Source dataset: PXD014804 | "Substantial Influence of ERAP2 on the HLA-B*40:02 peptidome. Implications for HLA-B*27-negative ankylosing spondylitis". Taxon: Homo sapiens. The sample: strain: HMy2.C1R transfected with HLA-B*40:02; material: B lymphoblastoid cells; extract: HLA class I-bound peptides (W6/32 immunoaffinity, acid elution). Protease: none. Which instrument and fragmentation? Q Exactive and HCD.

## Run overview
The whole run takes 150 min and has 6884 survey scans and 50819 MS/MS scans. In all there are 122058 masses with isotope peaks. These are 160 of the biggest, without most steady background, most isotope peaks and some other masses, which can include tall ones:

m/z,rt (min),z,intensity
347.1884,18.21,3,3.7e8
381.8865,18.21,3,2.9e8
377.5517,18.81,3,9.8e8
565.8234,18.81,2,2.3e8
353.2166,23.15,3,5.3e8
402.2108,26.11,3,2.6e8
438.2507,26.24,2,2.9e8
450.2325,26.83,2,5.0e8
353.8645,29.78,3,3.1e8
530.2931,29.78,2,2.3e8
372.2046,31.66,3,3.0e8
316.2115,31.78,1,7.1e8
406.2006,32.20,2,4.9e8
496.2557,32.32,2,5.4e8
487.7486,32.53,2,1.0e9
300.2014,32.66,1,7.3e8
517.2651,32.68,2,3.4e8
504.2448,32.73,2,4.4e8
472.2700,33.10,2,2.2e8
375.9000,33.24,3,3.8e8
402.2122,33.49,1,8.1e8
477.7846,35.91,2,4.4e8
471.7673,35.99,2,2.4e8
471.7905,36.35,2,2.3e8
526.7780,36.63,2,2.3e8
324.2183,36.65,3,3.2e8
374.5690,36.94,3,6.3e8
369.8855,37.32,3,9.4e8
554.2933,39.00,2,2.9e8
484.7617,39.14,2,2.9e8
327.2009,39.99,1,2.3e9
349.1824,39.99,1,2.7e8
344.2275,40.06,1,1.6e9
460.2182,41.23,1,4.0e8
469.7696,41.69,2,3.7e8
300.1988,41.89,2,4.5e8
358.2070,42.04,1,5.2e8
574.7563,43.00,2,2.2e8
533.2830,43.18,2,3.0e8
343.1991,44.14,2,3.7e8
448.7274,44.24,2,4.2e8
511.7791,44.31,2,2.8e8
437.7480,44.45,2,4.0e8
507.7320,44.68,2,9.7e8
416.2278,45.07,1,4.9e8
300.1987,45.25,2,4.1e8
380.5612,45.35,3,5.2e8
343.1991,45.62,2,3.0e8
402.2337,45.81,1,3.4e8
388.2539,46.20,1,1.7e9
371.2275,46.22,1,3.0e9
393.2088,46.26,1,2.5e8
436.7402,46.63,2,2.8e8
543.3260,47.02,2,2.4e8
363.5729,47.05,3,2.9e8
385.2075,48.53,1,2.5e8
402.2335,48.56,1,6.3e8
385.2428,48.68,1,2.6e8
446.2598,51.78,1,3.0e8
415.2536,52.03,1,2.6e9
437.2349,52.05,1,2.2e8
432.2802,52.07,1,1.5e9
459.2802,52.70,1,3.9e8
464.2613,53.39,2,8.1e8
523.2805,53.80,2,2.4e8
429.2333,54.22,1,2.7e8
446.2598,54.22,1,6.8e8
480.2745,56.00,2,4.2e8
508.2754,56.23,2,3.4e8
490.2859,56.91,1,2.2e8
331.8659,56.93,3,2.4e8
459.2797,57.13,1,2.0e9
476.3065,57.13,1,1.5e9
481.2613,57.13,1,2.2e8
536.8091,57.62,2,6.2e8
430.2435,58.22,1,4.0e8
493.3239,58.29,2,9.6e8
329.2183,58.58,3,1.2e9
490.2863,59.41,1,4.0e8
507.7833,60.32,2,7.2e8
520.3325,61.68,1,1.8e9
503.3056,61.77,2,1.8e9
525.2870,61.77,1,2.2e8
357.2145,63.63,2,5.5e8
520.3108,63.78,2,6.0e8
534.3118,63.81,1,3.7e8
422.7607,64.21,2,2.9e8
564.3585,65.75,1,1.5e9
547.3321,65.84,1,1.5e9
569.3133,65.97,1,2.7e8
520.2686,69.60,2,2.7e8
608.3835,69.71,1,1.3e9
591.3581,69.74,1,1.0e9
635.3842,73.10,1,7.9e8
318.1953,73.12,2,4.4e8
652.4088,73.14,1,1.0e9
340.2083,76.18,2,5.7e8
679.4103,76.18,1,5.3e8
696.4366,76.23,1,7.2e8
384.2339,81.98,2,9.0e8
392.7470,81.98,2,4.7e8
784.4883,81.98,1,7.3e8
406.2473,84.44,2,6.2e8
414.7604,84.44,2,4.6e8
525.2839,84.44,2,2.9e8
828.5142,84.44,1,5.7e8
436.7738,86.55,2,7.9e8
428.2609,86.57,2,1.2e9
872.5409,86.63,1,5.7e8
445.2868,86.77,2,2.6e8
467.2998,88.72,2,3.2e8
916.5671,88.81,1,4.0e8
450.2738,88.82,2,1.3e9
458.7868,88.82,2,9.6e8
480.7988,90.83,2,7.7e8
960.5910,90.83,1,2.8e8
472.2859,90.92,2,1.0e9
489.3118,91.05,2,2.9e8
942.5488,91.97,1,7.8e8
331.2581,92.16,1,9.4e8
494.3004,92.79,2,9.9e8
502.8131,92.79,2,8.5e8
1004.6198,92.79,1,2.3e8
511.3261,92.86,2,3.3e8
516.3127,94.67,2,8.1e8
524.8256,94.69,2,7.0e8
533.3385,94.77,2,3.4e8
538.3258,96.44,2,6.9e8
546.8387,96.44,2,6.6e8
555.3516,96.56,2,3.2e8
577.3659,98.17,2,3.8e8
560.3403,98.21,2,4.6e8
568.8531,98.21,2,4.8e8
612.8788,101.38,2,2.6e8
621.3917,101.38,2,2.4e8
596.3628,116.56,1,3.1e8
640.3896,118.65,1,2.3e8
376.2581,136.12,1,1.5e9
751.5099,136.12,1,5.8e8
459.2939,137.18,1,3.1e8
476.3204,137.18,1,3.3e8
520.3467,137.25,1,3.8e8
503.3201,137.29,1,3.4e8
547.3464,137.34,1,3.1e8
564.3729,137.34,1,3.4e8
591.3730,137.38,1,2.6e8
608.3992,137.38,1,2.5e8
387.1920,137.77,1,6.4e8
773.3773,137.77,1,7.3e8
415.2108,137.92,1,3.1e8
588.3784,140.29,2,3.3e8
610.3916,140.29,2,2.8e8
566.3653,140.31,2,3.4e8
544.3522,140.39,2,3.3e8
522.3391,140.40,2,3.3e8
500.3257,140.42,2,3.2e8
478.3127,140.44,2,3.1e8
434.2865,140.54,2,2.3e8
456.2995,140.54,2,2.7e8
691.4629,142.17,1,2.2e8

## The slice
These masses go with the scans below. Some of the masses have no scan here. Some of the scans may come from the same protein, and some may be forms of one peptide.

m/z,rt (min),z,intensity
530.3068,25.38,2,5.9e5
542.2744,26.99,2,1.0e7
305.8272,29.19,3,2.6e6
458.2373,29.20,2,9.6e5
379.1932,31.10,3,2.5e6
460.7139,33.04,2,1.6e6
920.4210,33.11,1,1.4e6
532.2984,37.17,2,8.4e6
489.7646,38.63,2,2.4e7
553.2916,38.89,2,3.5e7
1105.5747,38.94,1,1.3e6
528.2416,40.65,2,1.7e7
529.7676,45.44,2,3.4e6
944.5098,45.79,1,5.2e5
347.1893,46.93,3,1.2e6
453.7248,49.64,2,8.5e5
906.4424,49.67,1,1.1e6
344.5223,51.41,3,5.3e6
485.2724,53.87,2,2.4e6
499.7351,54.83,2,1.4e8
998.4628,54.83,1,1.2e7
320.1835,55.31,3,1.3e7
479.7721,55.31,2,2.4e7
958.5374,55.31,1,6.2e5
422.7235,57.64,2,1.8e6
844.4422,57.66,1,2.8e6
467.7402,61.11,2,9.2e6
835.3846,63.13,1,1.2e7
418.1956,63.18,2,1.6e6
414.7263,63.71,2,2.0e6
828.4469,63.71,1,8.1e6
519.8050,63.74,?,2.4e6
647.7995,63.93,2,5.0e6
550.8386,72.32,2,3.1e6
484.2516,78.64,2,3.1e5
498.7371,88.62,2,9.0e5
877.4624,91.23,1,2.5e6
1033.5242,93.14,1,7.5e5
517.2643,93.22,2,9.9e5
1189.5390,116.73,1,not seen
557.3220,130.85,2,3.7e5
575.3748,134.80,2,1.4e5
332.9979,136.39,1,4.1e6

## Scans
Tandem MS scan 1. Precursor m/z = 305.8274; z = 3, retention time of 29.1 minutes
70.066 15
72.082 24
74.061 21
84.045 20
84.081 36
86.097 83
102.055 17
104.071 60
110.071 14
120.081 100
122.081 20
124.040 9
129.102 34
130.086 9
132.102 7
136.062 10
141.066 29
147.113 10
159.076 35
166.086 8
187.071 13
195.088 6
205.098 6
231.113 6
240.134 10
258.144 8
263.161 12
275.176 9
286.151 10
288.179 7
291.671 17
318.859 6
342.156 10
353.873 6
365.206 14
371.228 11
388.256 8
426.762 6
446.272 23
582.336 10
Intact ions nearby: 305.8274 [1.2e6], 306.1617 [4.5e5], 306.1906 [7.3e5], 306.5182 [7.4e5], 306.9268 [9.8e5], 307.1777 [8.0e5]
Candidate: GEFGHIQK
Est. probability: 99%
Close rivals: none in contention
Assigned peaks: y1 2+ 74.061; immonium E-H2O 84.045; immonium K-NH3 84.081; immonium L/I 86.097; immonium E 102.055; immonium H 110.071; immonium F 120.081; y1-H2O 129.102; y1-NH3 130.086; y1 147.113; a2 159.076; b2 187.071; int GH 195.088; int FG 205.098; y2-NH3 258.144; y4 2+ 263.161; y5 2+ 291.671; int FGH 342.156; y6 2+ 365.206; y3-NH3 371.228; y3 388.256; y5 582.336

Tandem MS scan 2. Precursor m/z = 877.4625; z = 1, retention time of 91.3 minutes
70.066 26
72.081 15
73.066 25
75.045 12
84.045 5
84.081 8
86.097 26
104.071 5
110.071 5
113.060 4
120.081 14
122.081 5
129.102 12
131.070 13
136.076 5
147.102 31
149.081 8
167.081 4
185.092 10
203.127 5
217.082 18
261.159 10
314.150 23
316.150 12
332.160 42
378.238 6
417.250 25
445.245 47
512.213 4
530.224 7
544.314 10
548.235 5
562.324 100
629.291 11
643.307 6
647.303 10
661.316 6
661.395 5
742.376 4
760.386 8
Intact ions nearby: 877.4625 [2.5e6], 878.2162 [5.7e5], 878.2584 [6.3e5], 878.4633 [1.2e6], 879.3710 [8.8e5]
Candidate: SEVPSFLV
Est. probability: 95%
Close rivals: none in contention
Assigned peaks: immonium P 70.066; immonium V 72.081; immonium E-H2O 84.045; immonium L/I 86.097; immonium F 120.081; int PS-H2O 167.081; int PS 185.092; b2 217.082; int FL 261.159; int PSF-H2O 314.150; b3 316.150; int PSF 332.160; y3 378.238; int PSFL 445.245; y5-H2O 544.314; y5 562.324; b6-H2O 629.291; b6 647.303; y6 661.395; b7-H2O 742.376; b7 760.386

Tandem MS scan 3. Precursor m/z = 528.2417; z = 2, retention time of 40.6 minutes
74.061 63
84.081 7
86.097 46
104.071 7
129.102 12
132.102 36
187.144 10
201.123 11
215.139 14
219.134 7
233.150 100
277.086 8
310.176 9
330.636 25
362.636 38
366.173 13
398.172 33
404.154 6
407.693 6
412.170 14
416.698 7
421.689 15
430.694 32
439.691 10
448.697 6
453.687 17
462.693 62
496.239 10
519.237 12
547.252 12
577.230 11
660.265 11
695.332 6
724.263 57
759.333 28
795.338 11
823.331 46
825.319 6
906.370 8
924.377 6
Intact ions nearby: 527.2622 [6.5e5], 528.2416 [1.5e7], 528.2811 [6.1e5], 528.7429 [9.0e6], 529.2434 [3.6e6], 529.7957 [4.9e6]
Candidate: not identified

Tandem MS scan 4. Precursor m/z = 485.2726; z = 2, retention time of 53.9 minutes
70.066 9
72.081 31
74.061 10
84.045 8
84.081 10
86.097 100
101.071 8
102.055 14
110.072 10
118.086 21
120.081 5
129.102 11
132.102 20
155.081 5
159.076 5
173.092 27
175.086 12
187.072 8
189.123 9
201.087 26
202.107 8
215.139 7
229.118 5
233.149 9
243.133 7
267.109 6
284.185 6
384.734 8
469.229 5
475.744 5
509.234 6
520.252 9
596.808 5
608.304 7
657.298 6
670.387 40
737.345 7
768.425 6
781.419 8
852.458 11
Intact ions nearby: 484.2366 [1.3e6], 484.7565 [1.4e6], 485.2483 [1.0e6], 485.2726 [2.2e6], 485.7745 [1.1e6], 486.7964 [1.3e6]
Candidate: ADIPREVAV
Est. probability: 98%
Close rivals: none in contention
Assigned peaks: immonium P 70.066; immonium V 72.081; immonium E-H2O 84.045; immonium L/I 86.097; immonium E 102.055; y1 118.086; a2 159.076; b2 187.072; y2 189.123; int DI 229.118; y6 670.387; b7 781.419; b8 852.458

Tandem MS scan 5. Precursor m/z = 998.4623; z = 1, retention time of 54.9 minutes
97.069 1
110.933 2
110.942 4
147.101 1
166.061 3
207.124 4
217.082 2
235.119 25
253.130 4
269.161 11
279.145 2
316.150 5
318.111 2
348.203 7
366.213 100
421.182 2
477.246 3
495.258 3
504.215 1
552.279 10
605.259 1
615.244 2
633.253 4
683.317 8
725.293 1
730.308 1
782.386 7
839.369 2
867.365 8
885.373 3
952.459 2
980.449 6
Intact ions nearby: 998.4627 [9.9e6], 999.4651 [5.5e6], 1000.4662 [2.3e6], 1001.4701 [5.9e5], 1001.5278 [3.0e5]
Candidate: SEVMGEPHL
Est. probability: 99%
Close rivals: none in contention
Assigned peaks: int PH-CO 207.124; b2 217.082; int PH 235.119; y2 269.161; b3 316.150; int MGE 318.111; y3-H2O 348.203; y3 366.213; int GEPH 421.182; y4-H2O 477.246; y4 495.258; b5 504.215; y5 552.279; a6 605.259; b6-H2O 615.244; b6 633.253; y6 683.317; b7 730.308; y7 782.386; a8 839.369; b8 867.365; prec-H2O 980.449

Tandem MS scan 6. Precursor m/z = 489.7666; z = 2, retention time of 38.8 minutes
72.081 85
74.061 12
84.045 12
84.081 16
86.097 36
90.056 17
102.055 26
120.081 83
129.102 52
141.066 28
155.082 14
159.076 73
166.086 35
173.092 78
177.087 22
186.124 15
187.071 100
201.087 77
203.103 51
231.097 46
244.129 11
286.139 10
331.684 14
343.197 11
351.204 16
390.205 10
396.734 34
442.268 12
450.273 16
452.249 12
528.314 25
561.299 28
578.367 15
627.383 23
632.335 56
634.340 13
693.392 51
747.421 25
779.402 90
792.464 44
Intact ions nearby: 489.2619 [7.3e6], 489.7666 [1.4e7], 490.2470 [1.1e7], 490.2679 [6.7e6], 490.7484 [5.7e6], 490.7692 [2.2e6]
Candidate: GEVDKVGKF
Est. probability: 99%
Close rivals: none in contention
Assigned peaks: immonium V 72.081; immonium E-H2O 84.045; immonium K-NH3 84.081; immonium E 102.055; immonium F 120.081; a2 159.076; y1 166.086; int GK 186.124; b2 187.071; int DK 244.129; b3 286.139; int VDK 343.197; y3 351.204; y7 2+ 396.734; int VDKV 442.268; y4 450.273; y8-H2O 2+ 452.249; y5 578.367; y6 693.392; y7 792.464

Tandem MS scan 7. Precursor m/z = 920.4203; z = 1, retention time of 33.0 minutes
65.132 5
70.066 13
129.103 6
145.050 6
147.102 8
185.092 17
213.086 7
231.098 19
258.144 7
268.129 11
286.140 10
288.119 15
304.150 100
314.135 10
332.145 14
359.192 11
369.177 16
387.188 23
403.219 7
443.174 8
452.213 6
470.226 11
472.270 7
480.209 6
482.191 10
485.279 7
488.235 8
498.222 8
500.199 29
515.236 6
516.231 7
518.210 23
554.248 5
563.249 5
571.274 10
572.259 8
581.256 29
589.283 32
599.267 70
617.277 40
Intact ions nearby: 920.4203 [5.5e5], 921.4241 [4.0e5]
Candidate: TETEGVPST
Est. probability: 99%
Close rivals: none in contention
Assigned peaks: immonium P 70.066; int PS 185.092; b2 231.098; y3-H2O 286.140; int TEG 288.119; y3 304.150; b3 332.145; int TEGV 387.188; y4 403.219; b4-H2O 443.174; b5-H2O 500.199; b5 518.210; y6-H2O 571.274; y6 589.283; b6-H2O 599.267; b6 617.277

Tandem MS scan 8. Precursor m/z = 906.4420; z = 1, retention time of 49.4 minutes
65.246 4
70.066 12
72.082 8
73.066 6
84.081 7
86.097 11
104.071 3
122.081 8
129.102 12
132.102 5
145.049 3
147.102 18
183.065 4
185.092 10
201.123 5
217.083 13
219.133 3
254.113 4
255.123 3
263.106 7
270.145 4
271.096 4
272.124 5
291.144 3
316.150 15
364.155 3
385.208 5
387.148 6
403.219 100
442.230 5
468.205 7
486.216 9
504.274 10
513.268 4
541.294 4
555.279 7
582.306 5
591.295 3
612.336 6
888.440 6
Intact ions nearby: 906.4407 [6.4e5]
Candidate: SEVSTPSSL
Est. probability: 99%
Close rivals: none in contention
Assigned peaks: immonium P 70.066; immonium V 72.082; immonium L/I 86.097; y1 132.102; int PS 185.092; y2-H2O 201.123; b2 217.083; y2 219.133; int PSS-H2O 254.113; int PSS 272.124; b3 316.150; y4-H2O 385.208; y4 403.219; b5-H2O 486.216; y5 504.274; y6 591.295; prec-H2O 888.440

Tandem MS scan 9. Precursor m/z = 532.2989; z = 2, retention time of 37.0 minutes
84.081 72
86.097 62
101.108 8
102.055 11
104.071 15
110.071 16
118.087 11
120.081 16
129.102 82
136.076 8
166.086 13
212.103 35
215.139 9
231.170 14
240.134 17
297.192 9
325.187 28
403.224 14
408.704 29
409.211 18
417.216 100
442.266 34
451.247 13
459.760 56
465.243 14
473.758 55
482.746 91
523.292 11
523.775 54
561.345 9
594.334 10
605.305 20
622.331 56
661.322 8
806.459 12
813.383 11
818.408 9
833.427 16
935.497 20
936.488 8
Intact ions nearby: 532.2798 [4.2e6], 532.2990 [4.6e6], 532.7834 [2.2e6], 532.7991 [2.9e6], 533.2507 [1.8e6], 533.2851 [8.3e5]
Candidate: KELNHPNIV
Est. probability: 99%
Close rivals: none in contention
Assigned peaks: immonium K-NH3 84.081; immonium L/I 86.097; a1 101.108; immonium E 102.055; immonium H 110.071; y1 118.087; int PN 212.103; y2 231.170; b2-H2O 240.134; int PNI 325.187; b7-NH3 2+ 408.704; b7 2+ 417.216; y4 442.266; b8-NH3 2+ 465.243; b8 2+ 473.758; prec-H2O 2+ 523.292; a5 594.334; b5-NH3 605.305; b5 622.331; y7 806.459; b7 833.427; y8 935.497

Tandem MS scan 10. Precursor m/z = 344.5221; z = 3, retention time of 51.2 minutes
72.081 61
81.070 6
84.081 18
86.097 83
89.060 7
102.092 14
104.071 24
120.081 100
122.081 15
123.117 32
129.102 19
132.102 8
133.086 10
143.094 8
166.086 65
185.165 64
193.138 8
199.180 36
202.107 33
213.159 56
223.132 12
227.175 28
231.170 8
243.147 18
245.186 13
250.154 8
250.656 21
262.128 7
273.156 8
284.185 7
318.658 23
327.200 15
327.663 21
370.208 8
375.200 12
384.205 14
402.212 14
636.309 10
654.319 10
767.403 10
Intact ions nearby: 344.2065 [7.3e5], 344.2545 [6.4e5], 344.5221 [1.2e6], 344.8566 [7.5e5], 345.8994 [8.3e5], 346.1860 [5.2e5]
Candidate: KESHATLVF
Est. probability: 90%
Close rivals: none in contention
Assigned peaks: immonium V 72.081; immonium K-NH3 84.081; immonium L/I 86.097; immonium F 120.081; y1 166.086; int LV-CO 185.165; int LV 213.159; b6-H2O 2+ 318.658; b6 2+ 327.663; b7-H2O 2+ 375.200; b7 2+ 384.205; b6-H2O 636.309; b6 654.319; b7 767.403

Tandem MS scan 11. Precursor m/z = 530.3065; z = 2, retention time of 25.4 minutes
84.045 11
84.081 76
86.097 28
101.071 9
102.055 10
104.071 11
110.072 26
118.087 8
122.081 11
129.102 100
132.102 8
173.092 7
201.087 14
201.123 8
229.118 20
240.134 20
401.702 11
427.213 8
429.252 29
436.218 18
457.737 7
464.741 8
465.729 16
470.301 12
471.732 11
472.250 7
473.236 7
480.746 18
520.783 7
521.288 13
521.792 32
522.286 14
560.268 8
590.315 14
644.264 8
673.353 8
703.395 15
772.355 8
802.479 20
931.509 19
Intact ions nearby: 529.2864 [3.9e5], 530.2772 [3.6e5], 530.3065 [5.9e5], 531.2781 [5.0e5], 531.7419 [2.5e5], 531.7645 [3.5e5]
Candidate: KEVIKSQEV
Est. probability: 98%
Close rivals: none in contention
Assigned peaks: immonium E-H2O 84.045; immonium K-NH3 84.081; immonium L/I 86.097; immonium Q 101.071; immonium E 102.055; y1 118.087; y2-H2O 229.118; b2-H2O 240.134; y8-NH3 2+ 457.737; b4 470.301; int KSQE 473.236; prec-NH3 2+ 521.792; y5 590.315; y6 703.395; y7 802.479; y8 931.509

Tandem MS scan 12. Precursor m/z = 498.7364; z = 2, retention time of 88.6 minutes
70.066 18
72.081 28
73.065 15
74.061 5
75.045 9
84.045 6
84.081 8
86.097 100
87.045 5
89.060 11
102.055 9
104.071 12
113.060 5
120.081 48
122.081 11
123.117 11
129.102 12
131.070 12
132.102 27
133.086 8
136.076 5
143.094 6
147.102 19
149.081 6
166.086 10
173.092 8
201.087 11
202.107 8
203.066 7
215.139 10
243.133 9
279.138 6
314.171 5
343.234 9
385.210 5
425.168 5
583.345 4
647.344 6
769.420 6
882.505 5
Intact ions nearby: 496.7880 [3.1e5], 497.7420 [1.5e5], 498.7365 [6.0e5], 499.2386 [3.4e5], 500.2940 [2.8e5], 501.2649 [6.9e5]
Candidate: SDFPLSAM[+15.9949]L
Est. probability: 98%
Close rivals: none in contention
Assigned peaks: immonium P 70.066; immonium L/I 86.097; immonium F 120.081; y1 132.102; b2 203.066; y2-CH4SO 215.139; y2 279.138; y6-CH4SO 583.345; y6 647.344

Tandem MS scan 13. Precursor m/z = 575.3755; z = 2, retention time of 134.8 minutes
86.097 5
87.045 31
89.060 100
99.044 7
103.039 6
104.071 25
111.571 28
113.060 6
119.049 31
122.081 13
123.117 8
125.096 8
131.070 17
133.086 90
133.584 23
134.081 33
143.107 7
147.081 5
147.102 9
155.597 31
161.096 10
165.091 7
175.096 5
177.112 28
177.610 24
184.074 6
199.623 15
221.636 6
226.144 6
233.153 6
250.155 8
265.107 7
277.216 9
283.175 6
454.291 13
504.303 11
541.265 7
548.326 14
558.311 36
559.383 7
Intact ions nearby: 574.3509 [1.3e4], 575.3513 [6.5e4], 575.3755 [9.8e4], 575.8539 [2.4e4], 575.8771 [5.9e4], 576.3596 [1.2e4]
Candidate: no confident match

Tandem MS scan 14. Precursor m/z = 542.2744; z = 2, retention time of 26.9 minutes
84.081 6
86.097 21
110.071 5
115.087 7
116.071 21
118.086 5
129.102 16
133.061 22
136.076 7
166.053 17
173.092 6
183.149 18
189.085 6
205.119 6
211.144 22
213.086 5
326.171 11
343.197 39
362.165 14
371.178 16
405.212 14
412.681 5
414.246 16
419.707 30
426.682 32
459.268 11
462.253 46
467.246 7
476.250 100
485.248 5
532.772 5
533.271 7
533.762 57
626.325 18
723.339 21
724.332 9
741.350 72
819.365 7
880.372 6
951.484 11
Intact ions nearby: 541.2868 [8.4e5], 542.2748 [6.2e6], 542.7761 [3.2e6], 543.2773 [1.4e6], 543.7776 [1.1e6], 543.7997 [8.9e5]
Candidate: REKPDDPLN
Est. probability: 99%
Close rivals: none in contention
Assigned peaks: immonium K-NH3 84.081; immonium L/I 86.097; y1 133.061; int PL-CO 183.149; int PL 211.144; int PD 213.086; y3-NH3 326.171; y3 343.197; b6 2+ 371.178; b3 414.246; b7 2+ 419.707; b8-H2O 2+ 467.246; b8 2+ 476.250; prec-H2O 2+ 533.271; prec-NH3 2+ 533.762; b5 626.325; b6-H2O 723.339; b6-NH3 724.332; b6 741.350; b8 951.484

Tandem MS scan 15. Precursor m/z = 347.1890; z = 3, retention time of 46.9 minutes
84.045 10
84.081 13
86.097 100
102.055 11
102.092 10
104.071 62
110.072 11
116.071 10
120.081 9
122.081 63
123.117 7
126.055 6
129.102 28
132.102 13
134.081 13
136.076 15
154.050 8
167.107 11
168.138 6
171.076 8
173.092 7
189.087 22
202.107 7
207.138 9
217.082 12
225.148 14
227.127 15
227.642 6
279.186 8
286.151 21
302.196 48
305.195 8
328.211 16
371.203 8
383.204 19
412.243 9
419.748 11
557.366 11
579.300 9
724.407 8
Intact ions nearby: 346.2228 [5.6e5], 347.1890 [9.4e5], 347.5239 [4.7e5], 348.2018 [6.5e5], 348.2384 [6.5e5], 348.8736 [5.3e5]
Candidate: SEVDARHII
Est. probability: 99%
Close rivals: none in contention
Assigned peaks: immonium E-H2O 84.045; immonium L/I 86.097; immonium E 102.055; immonium H 110.072; y1 132.102; a2 189.087; b2 217.082; y5 2+ 305.195; y7 2+ 412.243; y6 724.407

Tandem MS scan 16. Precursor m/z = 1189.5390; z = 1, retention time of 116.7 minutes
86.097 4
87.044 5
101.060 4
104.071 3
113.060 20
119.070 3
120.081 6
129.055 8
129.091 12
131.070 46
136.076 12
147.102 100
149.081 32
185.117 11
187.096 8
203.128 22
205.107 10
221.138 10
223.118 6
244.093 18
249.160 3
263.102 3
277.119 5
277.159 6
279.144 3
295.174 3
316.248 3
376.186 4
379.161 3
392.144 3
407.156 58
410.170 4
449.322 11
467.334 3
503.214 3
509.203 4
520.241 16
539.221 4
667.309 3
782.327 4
Candidate: NEYIFDFEL
Est. probability: 99%
Close rivals: none in contention
Assigned peaks: immonium L/I 86.097; immonium F 120.081; immonium Y 136.076; b2 244.093; int IFD 376.186; a3 379.161; int DFE 392.144; b3 407.156; int FDF 410.170; b4-NH3 503.214; b4 520.241; b5 667.309

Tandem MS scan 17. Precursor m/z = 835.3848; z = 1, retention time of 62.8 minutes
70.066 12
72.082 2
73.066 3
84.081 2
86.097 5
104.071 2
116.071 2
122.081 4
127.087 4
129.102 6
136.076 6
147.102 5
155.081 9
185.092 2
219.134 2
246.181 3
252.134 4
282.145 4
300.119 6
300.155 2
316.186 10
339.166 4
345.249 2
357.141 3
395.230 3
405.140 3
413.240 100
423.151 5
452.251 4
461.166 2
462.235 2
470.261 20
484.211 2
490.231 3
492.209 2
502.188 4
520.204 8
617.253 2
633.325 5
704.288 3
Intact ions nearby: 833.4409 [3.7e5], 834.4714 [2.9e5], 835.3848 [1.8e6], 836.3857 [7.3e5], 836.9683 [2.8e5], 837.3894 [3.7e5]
Candidate: SDYGPPSL
Est. probability: 99%
Close rivals: none in contention
Assigned peaks: immonium P 70.066; immonium L/I 86.097; int GP-CO 127.087; immonium Y 136.076; int GP 155.081; int PS 185.092; y2 219.134; int GPP 252.134; int PPS 282.145; y3 316.186; int GPPS 339.166; y4-H2O 395.230; b4-H2O 405.140; y4 413.240; b4 423.151; y5-H2O 452.251; y5 470.261; a5 492.209; b5-H2O 502.188; b5 520.204; b6 617.253; y6 633.325; b7 704.288

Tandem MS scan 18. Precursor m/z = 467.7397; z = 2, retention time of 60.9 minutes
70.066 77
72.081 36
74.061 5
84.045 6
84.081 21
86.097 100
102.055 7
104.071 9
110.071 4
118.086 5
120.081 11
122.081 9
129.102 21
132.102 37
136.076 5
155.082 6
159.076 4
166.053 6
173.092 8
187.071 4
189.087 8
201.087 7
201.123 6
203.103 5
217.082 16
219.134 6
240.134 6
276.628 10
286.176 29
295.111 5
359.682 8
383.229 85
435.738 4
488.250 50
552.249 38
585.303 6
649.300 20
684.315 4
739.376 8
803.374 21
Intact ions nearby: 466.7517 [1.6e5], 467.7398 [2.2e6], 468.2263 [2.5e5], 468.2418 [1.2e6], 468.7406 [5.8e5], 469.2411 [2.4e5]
Candidate: KEFM[+15.9949]PPGL
Est. probability: 90%
Close rivals: none in contention
Assigned peaks: immonium P 70.066; immonium E-H2O 84.045; immonium K-NH3 84.081; immonium L/I 86.097; immonium E 102.055; immonium F 120.081; y1 132.102; int PG 155.082; b2-H2O 240.134; b4 2+ 276.628; y3 286.176; int FM[+15.9949] 295.111; y4 383.229; prec-CH4SO 2+ 435.738; b4-CH4SO 488.250; b4 552.249; b5-CH4SO 585.303; b5 649.300; b7-CH4SO 739.376; b7 803.374

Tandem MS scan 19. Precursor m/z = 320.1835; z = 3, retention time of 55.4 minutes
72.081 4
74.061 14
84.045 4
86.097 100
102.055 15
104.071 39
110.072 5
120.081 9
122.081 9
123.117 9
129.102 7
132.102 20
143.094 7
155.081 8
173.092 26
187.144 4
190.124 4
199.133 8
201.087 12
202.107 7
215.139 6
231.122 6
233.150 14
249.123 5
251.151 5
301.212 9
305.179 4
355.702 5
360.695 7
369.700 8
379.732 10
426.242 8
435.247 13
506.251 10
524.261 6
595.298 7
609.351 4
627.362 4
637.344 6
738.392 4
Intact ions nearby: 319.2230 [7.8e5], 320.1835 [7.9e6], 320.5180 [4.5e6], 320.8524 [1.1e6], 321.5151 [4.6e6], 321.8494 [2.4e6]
Candidate: AEFKHLTL
Est. probability: 90%
Close rivals: none in contention
Assigned peaks: immonium T 74.061; immonium E-H2O 84.045; immonium L/I 86.097; immonium E 102.055; immonium H 110.072; immonium F 120.081; y1 132.102; a2 173.092; b2 201.087; y2-H2O 215.139; y2 233.150; int HL 251.151; y6 2+ 379.732; y7-H2O 2+ 435.247; b5-H2O 595.298

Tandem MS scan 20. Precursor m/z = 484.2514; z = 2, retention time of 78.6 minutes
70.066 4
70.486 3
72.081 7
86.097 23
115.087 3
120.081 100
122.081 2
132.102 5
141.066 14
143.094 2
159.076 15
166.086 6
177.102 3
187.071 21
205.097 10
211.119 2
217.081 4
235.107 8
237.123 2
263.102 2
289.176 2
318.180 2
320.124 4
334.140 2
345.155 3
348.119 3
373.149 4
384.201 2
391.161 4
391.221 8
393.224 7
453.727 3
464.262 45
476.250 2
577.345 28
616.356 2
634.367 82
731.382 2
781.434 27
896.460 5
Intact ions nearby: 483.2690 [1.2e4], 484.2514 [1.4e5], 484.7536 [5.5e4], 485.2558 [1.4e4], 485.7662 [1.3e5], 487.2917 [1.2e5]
Candidate: ADFGLARAF
Est. probability: 99%
Close rivals: none in contention
Assigned peaks: immonium L/I 86.097; immonium F 120.081; a2 159.076; y1 166.086; int FG-CO 177.102; b2 187.071; int FG 205.097; int DF-CO 235.107; y2 237.123; int DF 263.102; y5 2+ 289.176; int FGL 318.180; int DFG 320.124; b3 334.140; b4-H2O 373.149; b4 391.161; y7 2+ 391.221; y3 393.224; y4 464.262; y5 577.345; y6 634.367; b7 731.382; y7 781.434; y8 896.460

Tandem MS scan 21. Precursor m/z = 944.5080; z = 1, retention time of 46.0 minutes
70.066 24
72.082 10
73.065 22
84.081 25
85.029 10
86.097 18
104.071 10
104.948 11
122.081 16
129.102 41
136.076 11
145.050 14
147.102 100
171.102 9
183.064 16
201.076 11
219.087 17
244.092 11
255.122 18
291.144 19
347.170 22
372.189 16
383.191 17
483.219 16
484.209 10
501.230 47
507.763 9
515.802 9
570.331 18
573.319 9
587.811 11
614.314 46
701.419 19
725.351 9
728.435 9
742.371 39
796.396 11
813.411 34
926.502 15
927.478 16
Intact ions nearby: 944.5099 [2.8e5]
Candidate: NEKELQAL
Est. probability: 99%
Close rivals: none in contention
Assigned peaks: immonium K-NH3 84.081; immonium L/I 86.097; b2 244.092; b3 372.189; b4-H2O 483.219; b4-NH3 484.209; b4 501.230; y5 573.319; b5 614.314; y6 701.419; b6-NH3 725.351; b6 742.371; b7 813.411; prec-H2O 926.502; prec-NH3 927.478

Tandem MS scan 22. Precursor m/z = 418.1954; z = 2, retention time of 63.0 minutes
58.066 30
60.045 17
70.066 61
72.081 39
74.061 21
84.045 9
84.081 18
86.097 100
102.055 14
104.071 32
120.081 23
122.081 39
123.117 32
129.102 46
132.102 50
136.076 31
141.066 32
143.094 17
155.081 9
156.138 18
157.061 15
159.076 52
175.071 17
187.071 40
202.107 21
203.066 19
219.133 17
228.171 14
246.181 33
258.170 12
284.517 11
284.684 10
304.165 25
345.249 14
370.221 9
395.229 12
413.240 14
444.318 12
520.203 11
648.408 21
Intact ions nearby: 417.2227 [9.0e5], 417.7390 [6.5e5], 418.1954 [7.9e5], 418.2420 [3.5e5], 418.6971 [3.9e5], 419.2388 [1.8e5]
The same neutral mass as scan 17, in a different charge state and at about the same time. Recurring here: that scan's b5, y2 and y4.
Candidate: SDYGPPSL
Est. probability: 99%
Close rivals: none in contention
Assigned peaks: a1 60.045; immonium P 70.066; immonium L/I 86.097; y1 132.102; immonium Y 136.076; a2 175.071; b2 203.066; y2 219.133; y4-H2O 395.229; y4 413.240; b5 520.203

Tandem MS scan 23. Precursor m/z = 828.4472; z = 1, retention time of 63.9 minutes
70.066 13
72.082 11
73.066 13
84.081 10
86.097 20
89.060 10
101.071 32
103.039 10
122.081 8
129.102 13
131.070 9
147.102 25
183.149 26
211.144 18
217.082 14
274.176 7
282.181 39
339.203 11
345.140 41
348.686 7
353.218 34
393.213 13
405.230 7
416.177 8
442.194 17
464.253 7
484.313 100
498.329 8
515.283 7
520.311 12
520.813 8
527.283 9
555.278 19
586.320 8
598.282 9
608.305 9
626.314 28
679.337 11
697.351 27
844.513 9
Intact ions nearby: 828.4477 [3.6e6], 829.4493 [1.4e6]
Candidate: SEQPIAAL
Est. probability: 98%
Close rivals: none in contention
Assigned peaks: immonium P 70.066; immonium L/I 86.097; immonium Q 101.071; int PI-CO 183.149; int PI 211.144; b2 217.082; y3 274.176; int PIA 282.181; int QPI 339.203; b3 345.140; int PIAA 353.218; b4 442.194; y5 484.313; a5 527.283; b5 555.278; b6-H2O 608.305; b6 626.314; b7-H2O 679.337; b7 697.351

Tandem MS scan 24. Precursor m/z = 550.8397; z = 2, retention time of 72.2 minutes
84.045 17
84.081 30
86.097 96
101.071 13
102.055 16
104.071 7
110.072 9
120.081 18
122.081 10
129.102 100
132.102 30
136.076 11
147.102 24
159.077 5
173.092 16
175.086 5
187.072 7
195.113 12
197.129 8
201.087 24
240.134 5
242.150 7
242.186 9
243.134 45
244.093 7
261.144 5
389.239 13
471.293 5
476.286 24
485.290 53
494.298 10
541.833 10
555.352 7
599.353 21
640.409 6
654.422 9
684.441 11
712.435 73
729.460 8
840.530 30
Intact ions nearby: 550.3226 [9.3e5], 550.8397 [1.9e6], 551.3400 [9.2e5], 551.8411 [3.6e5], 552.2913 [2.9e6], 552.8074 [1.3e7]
Candidate: REISLLKEL
Est. probability: 98%
Close rivals: none in contention
Assigned peaks: immonium E-H2O 84.045; immonium K-NH3 84.081; immonium L/I 86.097; immonium E 102.055; y1 132.102; int LK 242.186; y2-H2O 243.134; y2 261.144; y3 389.239; b8-H2O 2+ 476.286; b8 2+ 485.290; prec-H2O 2+ 541.833; b5 599.353; a6 684.441; b6 712.435; b7 840.530

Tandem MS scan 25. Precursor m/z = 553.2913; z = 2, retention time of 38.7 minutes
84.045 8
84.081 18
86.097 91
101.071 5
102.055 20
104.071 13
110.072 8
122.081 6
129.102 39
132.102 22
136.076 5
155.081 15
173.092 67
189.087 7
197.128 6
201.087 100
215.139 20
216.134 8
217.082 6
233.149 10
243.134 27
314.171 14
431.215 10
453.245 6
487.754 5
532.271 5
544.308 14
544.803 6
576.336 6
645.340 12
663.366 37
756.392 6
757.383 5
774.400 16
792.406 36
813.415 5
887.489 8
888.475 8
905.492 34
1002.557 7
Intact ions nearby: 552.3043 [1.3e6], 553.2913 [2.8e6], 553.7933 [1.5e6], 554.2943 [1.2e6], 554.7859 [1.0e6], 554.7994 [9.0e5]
Candidate: AELESKTNTL
Est. probability: 99%
Close rivals: none in contention
Assigned peaks: immonium E-H2O 84.045; immonium K-NH3 84.081; immonium L/I 86.097; immonium E 102.055; y1 132.102; a2 173.092; int ES-CO 189.087; b2 201.087; y2-H2O 215.139; int SK 216.134; int ES 217.082; y2 233.149; int EL 243.134; b3 314.171; y4-NH3 431.215; y8 2+ 453.245; y5 576.336; y6 663.366; y7-H2O 774.400; y7 792.406; y8-H2O 887.489; y8 905.492

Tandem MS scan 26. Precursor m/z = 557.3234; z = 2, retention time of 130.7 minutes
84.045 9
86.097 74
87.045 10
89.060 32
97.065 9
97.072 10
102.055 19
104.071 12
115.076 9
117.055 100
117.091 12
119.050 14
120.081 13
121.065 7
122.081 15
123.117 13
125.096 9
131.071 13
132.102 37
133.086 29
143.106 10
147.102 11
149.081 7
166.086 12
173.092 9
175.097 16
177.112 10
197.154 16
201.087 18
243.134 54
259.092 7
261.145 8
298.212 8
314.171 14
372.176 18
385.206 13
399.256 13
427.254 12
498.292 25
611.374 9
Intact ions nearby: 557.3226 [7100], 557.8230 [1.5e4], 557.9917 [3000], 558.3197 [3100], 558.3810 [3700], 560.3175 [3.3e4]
Candidate: AELLAIIEEL
Est. probability: 99%
Close rivals: none in contention
Assigned peaks: immonium E-H2O 84.045; immonium L/I 86.097; immonium E 102.055; y1 132.102; a2 173.092; b2 201.087; y2-H2O 243.134; y2 261.145; int LLA 298.212; b3 314.171; y3-H2O 372.176; b4 427.254; b5 498.292; b6 611.374

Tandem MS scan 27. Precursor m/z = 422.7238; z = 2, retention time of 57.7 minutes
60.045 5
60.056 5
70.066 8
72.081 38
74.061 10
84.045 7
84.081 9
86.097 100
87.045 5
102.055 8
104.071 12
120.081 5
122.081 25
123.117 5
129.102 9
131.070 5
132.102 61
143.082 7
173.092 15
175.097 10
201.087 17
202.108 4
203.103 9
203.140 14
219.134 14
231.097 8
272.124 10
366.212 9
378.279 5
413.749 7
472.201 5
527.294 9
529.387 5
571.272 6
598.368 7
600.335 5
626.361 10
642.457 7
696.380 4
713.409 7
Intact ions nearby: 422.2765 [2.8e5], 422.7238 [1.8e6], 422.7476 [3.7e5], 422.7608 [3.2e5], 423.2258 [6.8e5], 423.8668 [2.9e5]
Candidate: AEAEAVAAL
Est. probability: 99%
Close rivals: none in contention
Assigned peaks: immonium V 72.081; immonium E-H2O 84.045; immonium L/I 86.097; immonium E 102.055; y1 132.102; int AA 143.082; a2 173.092; b2 201.087; y2 203.140; b3 272.124; b5 472.201; b6 571.272

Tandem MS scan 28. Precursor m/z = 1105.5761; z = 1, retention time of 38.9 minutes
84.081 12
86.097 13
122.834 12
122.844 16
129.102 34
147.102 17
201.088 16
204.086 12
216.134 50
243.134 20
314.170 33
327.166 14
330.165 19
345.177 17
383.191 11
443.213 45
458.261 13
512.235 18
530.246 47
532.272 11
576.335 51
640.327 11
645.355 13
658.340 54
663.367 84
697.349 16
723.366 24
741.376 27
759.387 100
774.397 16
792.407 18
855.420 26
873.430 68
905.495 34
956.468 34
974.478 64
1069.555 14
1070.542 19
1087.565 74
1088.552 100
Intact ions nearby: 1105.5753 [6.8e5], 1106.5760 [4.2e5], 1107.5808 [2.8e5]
Same neutral mass as scan 25, at another charge and at about the same time. Recurring here: scan 25's b2, b3, y5, y6, y7 and y8.
Candidate: AELESKTNTL
Est. probability: 99%
Close rivals: none in contention
Assigned peaks: immonium K-NH3 84.081; immonium L/I 86.097; b2 201.088; int SK 216.134; int EL 243.134; b3 314.170; int ESK-H2O 327.166; int LES 330.165; int ESK 345.177; b4 443.213; int LESK 458.261; b5-H2O 512.235; b5 530.246; y5 576.335; b6-H2O 640.327; y6-H2O 645.355; b6 658.340; y6 663.367; b7-H2O 741.376; b7 759.387; y7-H2O 774.397; y7 792.407; b8-H2O 855.420; b8 873.430; y8 905.495; b9-H2O 956.468; b9 974.478; prec-H2O 1087.565; prec-NH3 1088.552

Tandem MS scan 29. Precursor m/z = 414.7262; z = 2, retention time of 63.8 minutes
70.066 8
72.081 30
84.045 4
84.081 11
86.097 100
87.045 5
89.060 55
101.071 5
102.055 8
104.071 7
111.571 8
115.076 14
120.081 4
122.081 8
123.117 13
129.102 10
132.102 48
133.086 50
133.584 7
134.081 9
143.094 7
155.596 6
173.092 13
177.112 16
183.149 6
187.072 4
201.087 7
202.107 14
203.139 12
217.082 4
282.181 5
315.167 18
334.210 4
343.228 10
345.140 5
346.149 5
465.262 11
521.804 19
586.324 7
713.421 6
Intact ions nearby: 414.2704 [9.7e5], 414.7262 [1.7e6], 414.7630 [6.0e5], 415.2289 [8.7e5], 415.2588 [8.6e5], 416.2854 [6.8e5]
Candidate: SEQPIAAL
Est. probability: 70%
Close rivals: DTQPVGVL [10%]; SEGAAPIAI [5%]
More than one sequence is compatible with the scan.
Assigned peaks (first sequence): immonium P 70.066; immonium E-H2O 84.045; immonium L/I 86.097; immonium Q 101.071; immonium E 102.055; y1 132.102; y2 203.139; b2 217.082; int PIA 282.181; b3 345.140

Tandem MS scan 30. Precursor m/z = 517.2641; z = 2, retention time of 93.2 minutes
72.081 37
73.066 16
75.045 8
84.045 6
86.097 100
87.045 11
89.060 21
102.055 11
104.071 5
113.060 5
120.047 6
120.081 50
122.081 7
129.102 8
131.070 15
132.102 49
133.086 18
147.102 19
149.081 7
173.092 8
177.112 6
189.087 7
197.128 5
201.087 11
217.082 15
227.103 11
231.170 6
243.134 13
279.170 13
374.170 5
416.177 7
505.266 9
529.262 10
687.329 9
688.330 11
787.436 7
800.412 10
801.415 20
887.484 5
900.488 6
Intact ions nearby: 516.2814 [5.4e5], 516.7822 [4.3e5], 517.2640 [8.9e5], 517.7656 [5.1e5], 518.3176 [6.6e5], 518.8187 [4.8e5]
Candidate: SEAQLPEFL
Est. probability: 99%
Close rivals: none in contention
Assigned peaks: immonium E-H2O 84.045; immonium L/I 86.097; immonium E 102.055; immonium F 120.081; y1 132.102; int EA-CO 173.092; a2 189.087; int EA 201.087; b2 217.082; int PE 227.103; y2 279.170; int PEF 374.170; b4 416.177; y4 505.266; b5 529.262; y7-NH3 800.412

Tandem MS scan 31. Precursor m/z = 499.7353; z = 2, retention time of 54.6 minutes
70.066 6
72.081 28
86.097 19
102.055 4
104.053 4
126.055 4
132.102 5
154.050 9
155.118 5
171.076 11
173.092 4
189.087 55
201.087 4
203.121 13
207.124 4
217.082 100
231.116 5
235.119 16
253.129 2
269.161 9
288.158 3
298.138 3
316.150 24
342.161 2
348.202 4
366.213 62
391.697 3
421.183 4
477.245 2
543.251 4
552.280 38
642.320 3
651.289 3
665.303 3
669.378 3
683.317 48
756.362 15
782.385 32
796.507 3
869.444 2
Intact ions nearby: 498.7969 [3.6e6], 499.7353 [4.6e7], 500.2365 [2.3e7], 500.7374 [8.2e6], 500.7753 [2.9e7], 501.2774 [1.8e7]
Same neutral mass as scan 5, at another charge and at about the same time. The peaks in common include scan 5's b2, b3, y2, y3, y5, y6 and y7.
Candidate: SEVMGEPHL
Est. probability: 99%
Close rivals: none in contention
Assigned peaks: immonium P 70.066; immonium V 72.081; immonium L/I 86.097; immonium E 102.055; immonium M 104.053; y1 132.102; a2 189.087; int VM-CO 203.121; int PH-CO 207.124; b2 217.082; int VM 231.116; int PH 235.119; y2 269.161; a3 288.158; b3-H2O 298.138; b3 316.150; y6 2+ 342.161; y3-H2O 348.202; y3 366.213; y7 2+ 391.697; int GEPH 421.183; y4-H2O 477.245; y5 552.280; y6-H2O 665.303; y6 683.317; y7 782.385

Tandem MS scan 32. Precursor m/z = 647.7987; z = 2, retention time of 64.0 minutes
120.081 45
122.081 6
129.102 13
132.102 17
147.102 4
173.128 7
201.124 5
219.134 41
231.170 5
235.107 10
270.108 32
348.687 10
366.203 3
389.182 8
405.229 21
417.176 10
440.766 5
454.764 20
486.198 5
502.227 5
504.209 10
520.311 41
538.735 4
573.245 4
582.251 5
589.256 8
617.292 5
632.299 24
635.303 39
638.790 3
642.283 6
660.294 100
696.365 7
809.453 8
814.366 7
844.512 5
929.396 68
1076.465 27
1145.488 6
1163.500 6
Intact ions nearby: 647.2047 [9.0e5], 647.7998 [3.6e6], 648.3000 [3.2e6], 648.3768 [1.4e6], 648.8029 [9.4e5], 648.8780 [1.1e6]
Candidate: RESESAPGDFSL
Est. probability: 99%
Close rivals: none in contention
Assigned peaks: immonium F 120.081; y1 132.102; y2-H2O 201.124; y2 219.134; int FS 235.107; int PGD 270.108; y3 366.203; int PGDF 417.176; b4 502.227; int PGDFS 504.209; b10 2+ 538.735; b11-H2O 2+ 573.245; b11 2+ 582.251; b5 589.256; y6-H2O 617.292; a6 632.299; y6 635.303; prec-H2O 2+ 638.790; b6-H2O 642.283; b6 660.294; b8 814.366; b9 929.396; b10 1076.465; b11-H2O 1145.488; b11 1163.500

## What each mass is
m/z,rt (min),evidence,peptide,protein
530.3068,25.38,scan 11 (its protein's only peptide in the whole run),KEVIKSQEV,TRAF5 (rests on one peptide)
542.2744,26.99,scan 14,REKPDDPLN,NDUFA11
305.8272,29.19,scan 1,GEFGHIQK,CNBP
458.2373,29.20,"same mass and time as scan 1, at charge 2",GEFGHIQK,CNBP
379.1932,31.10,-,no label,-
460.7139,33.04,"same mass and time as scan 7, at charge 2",TETEGVPST,CDK2
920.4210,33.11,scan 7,TETEGVPST,CDK2
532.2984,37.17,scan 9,KELNHPNIV,CDK2
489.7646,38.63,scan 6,GEVDKVGKF,SACS
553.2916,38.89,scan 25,AELESKTNTL,CEP55
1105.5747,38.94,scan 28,AELESKTNTL,CEP55
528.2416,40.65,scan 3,no label,-
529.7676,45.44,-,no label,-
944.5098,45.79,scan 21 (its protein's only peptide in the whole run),NEKELQAL,PLEKHJ1 (rests on one peptide)
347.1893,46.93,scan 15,SEVDARHII,SMARCA4
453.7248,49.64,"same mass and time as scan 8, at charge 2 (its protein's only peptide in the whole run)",SEVSTPSSL,RUBCN (rests on one peptide)
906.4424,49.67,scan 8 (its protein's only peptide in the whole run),SEVSTPSSL,RUBCN (rests on one peptide)
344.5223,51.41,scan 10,KESHATLVF,STAT3
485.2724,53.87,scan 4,ADIPREVAV,SACS
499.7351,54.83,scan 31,SEVMGEPHL,POMP
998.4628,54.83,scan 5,SEVMGEPHL,POMP
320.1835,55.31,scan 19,AEFKHLTL,STAT3
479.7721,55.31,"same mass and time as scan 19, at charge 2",AEFKHLTL,STAT3
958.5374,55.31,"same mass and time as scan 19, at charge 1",AEFKHLTL,STAT3
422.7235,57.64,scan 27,AEAEAVAAL,AEBP2
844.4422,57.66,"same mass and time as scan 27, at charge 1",AEAEAVAAL,AEBP2
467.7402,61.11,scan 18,KEFM[+15.9949]PPGL,SARS1
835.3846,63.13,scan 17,SDYGPPSL,CDK2AP1
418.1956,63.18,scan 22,SDYGPPSL,CDK2AP1
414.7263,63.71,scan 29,SEQPIAAL (uncertain),"SARS1, if the peptide is right"
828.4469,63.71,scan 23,SEQPIAAL,SARS1
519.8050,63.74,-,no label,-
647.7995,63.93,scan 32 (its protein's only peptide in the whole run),RESESAPGDFSL,GRB2 (rests on one peptide)
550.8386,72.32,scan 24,REISLLKEL,CDK2 (or a close relative)
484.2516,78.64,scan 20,ADFGLARAF,CDK2 (or a close relative)
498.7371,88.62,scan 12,SDFPLSAM[+15.9949]L,GMPPA
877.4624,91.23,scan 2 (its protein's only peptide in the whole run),SEVPSFLV,MKS1 (rests on one peptide)
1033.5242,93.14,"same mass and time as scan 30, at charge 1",SEAQLPEFL,SACS
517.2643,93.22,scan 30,SEAQLPEFL,SACS
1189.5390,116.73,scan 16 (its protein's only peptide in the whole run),NEYIFDFEL,UBE2J1 (rests on one peptide)
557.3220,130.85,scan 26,AELLAIIEEL,CDK2AP1
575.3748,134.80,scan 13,no label,-
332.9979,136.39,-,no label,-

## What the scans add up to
- Scans 4, 6 and 30: 3 peptides of Sacsin (SACS, Q9NZJ4). These scans cover residues 832-840, 1548-1556 and 2486-2494 of its 4579 residues.
- Scans 7, 9, 20 and 24: 4 peptides of Cyclin-dependent kinase 2 (CDK2, P24941). These scans cover residues 39-47, 50-64 and 144-152 of its 298 residues. 2 of the peptides could also come from a close relative.
- Scans 10 and 19: 2 peptides of Signal transducer and activator of transcription 3 (STAT3, P40763). These scans cover residues 49-57 and 406-413 of its 770 residues.
- Scans 17, 22 and 26: 2 peptides of Cyclin-dependent kinase 2-associated protein 1 (CDK2AP1, O14519). These scans cover residues 40-47 and 64-73 of its 115 residues.
- Scans 18 and 23: 2 peptides of Serine--tRNA ligase, cytoplasmic (SARS1, P49591). These scans cover residues 272-279 and 457-464 of its 514 residues. Scan 29 may belong here too.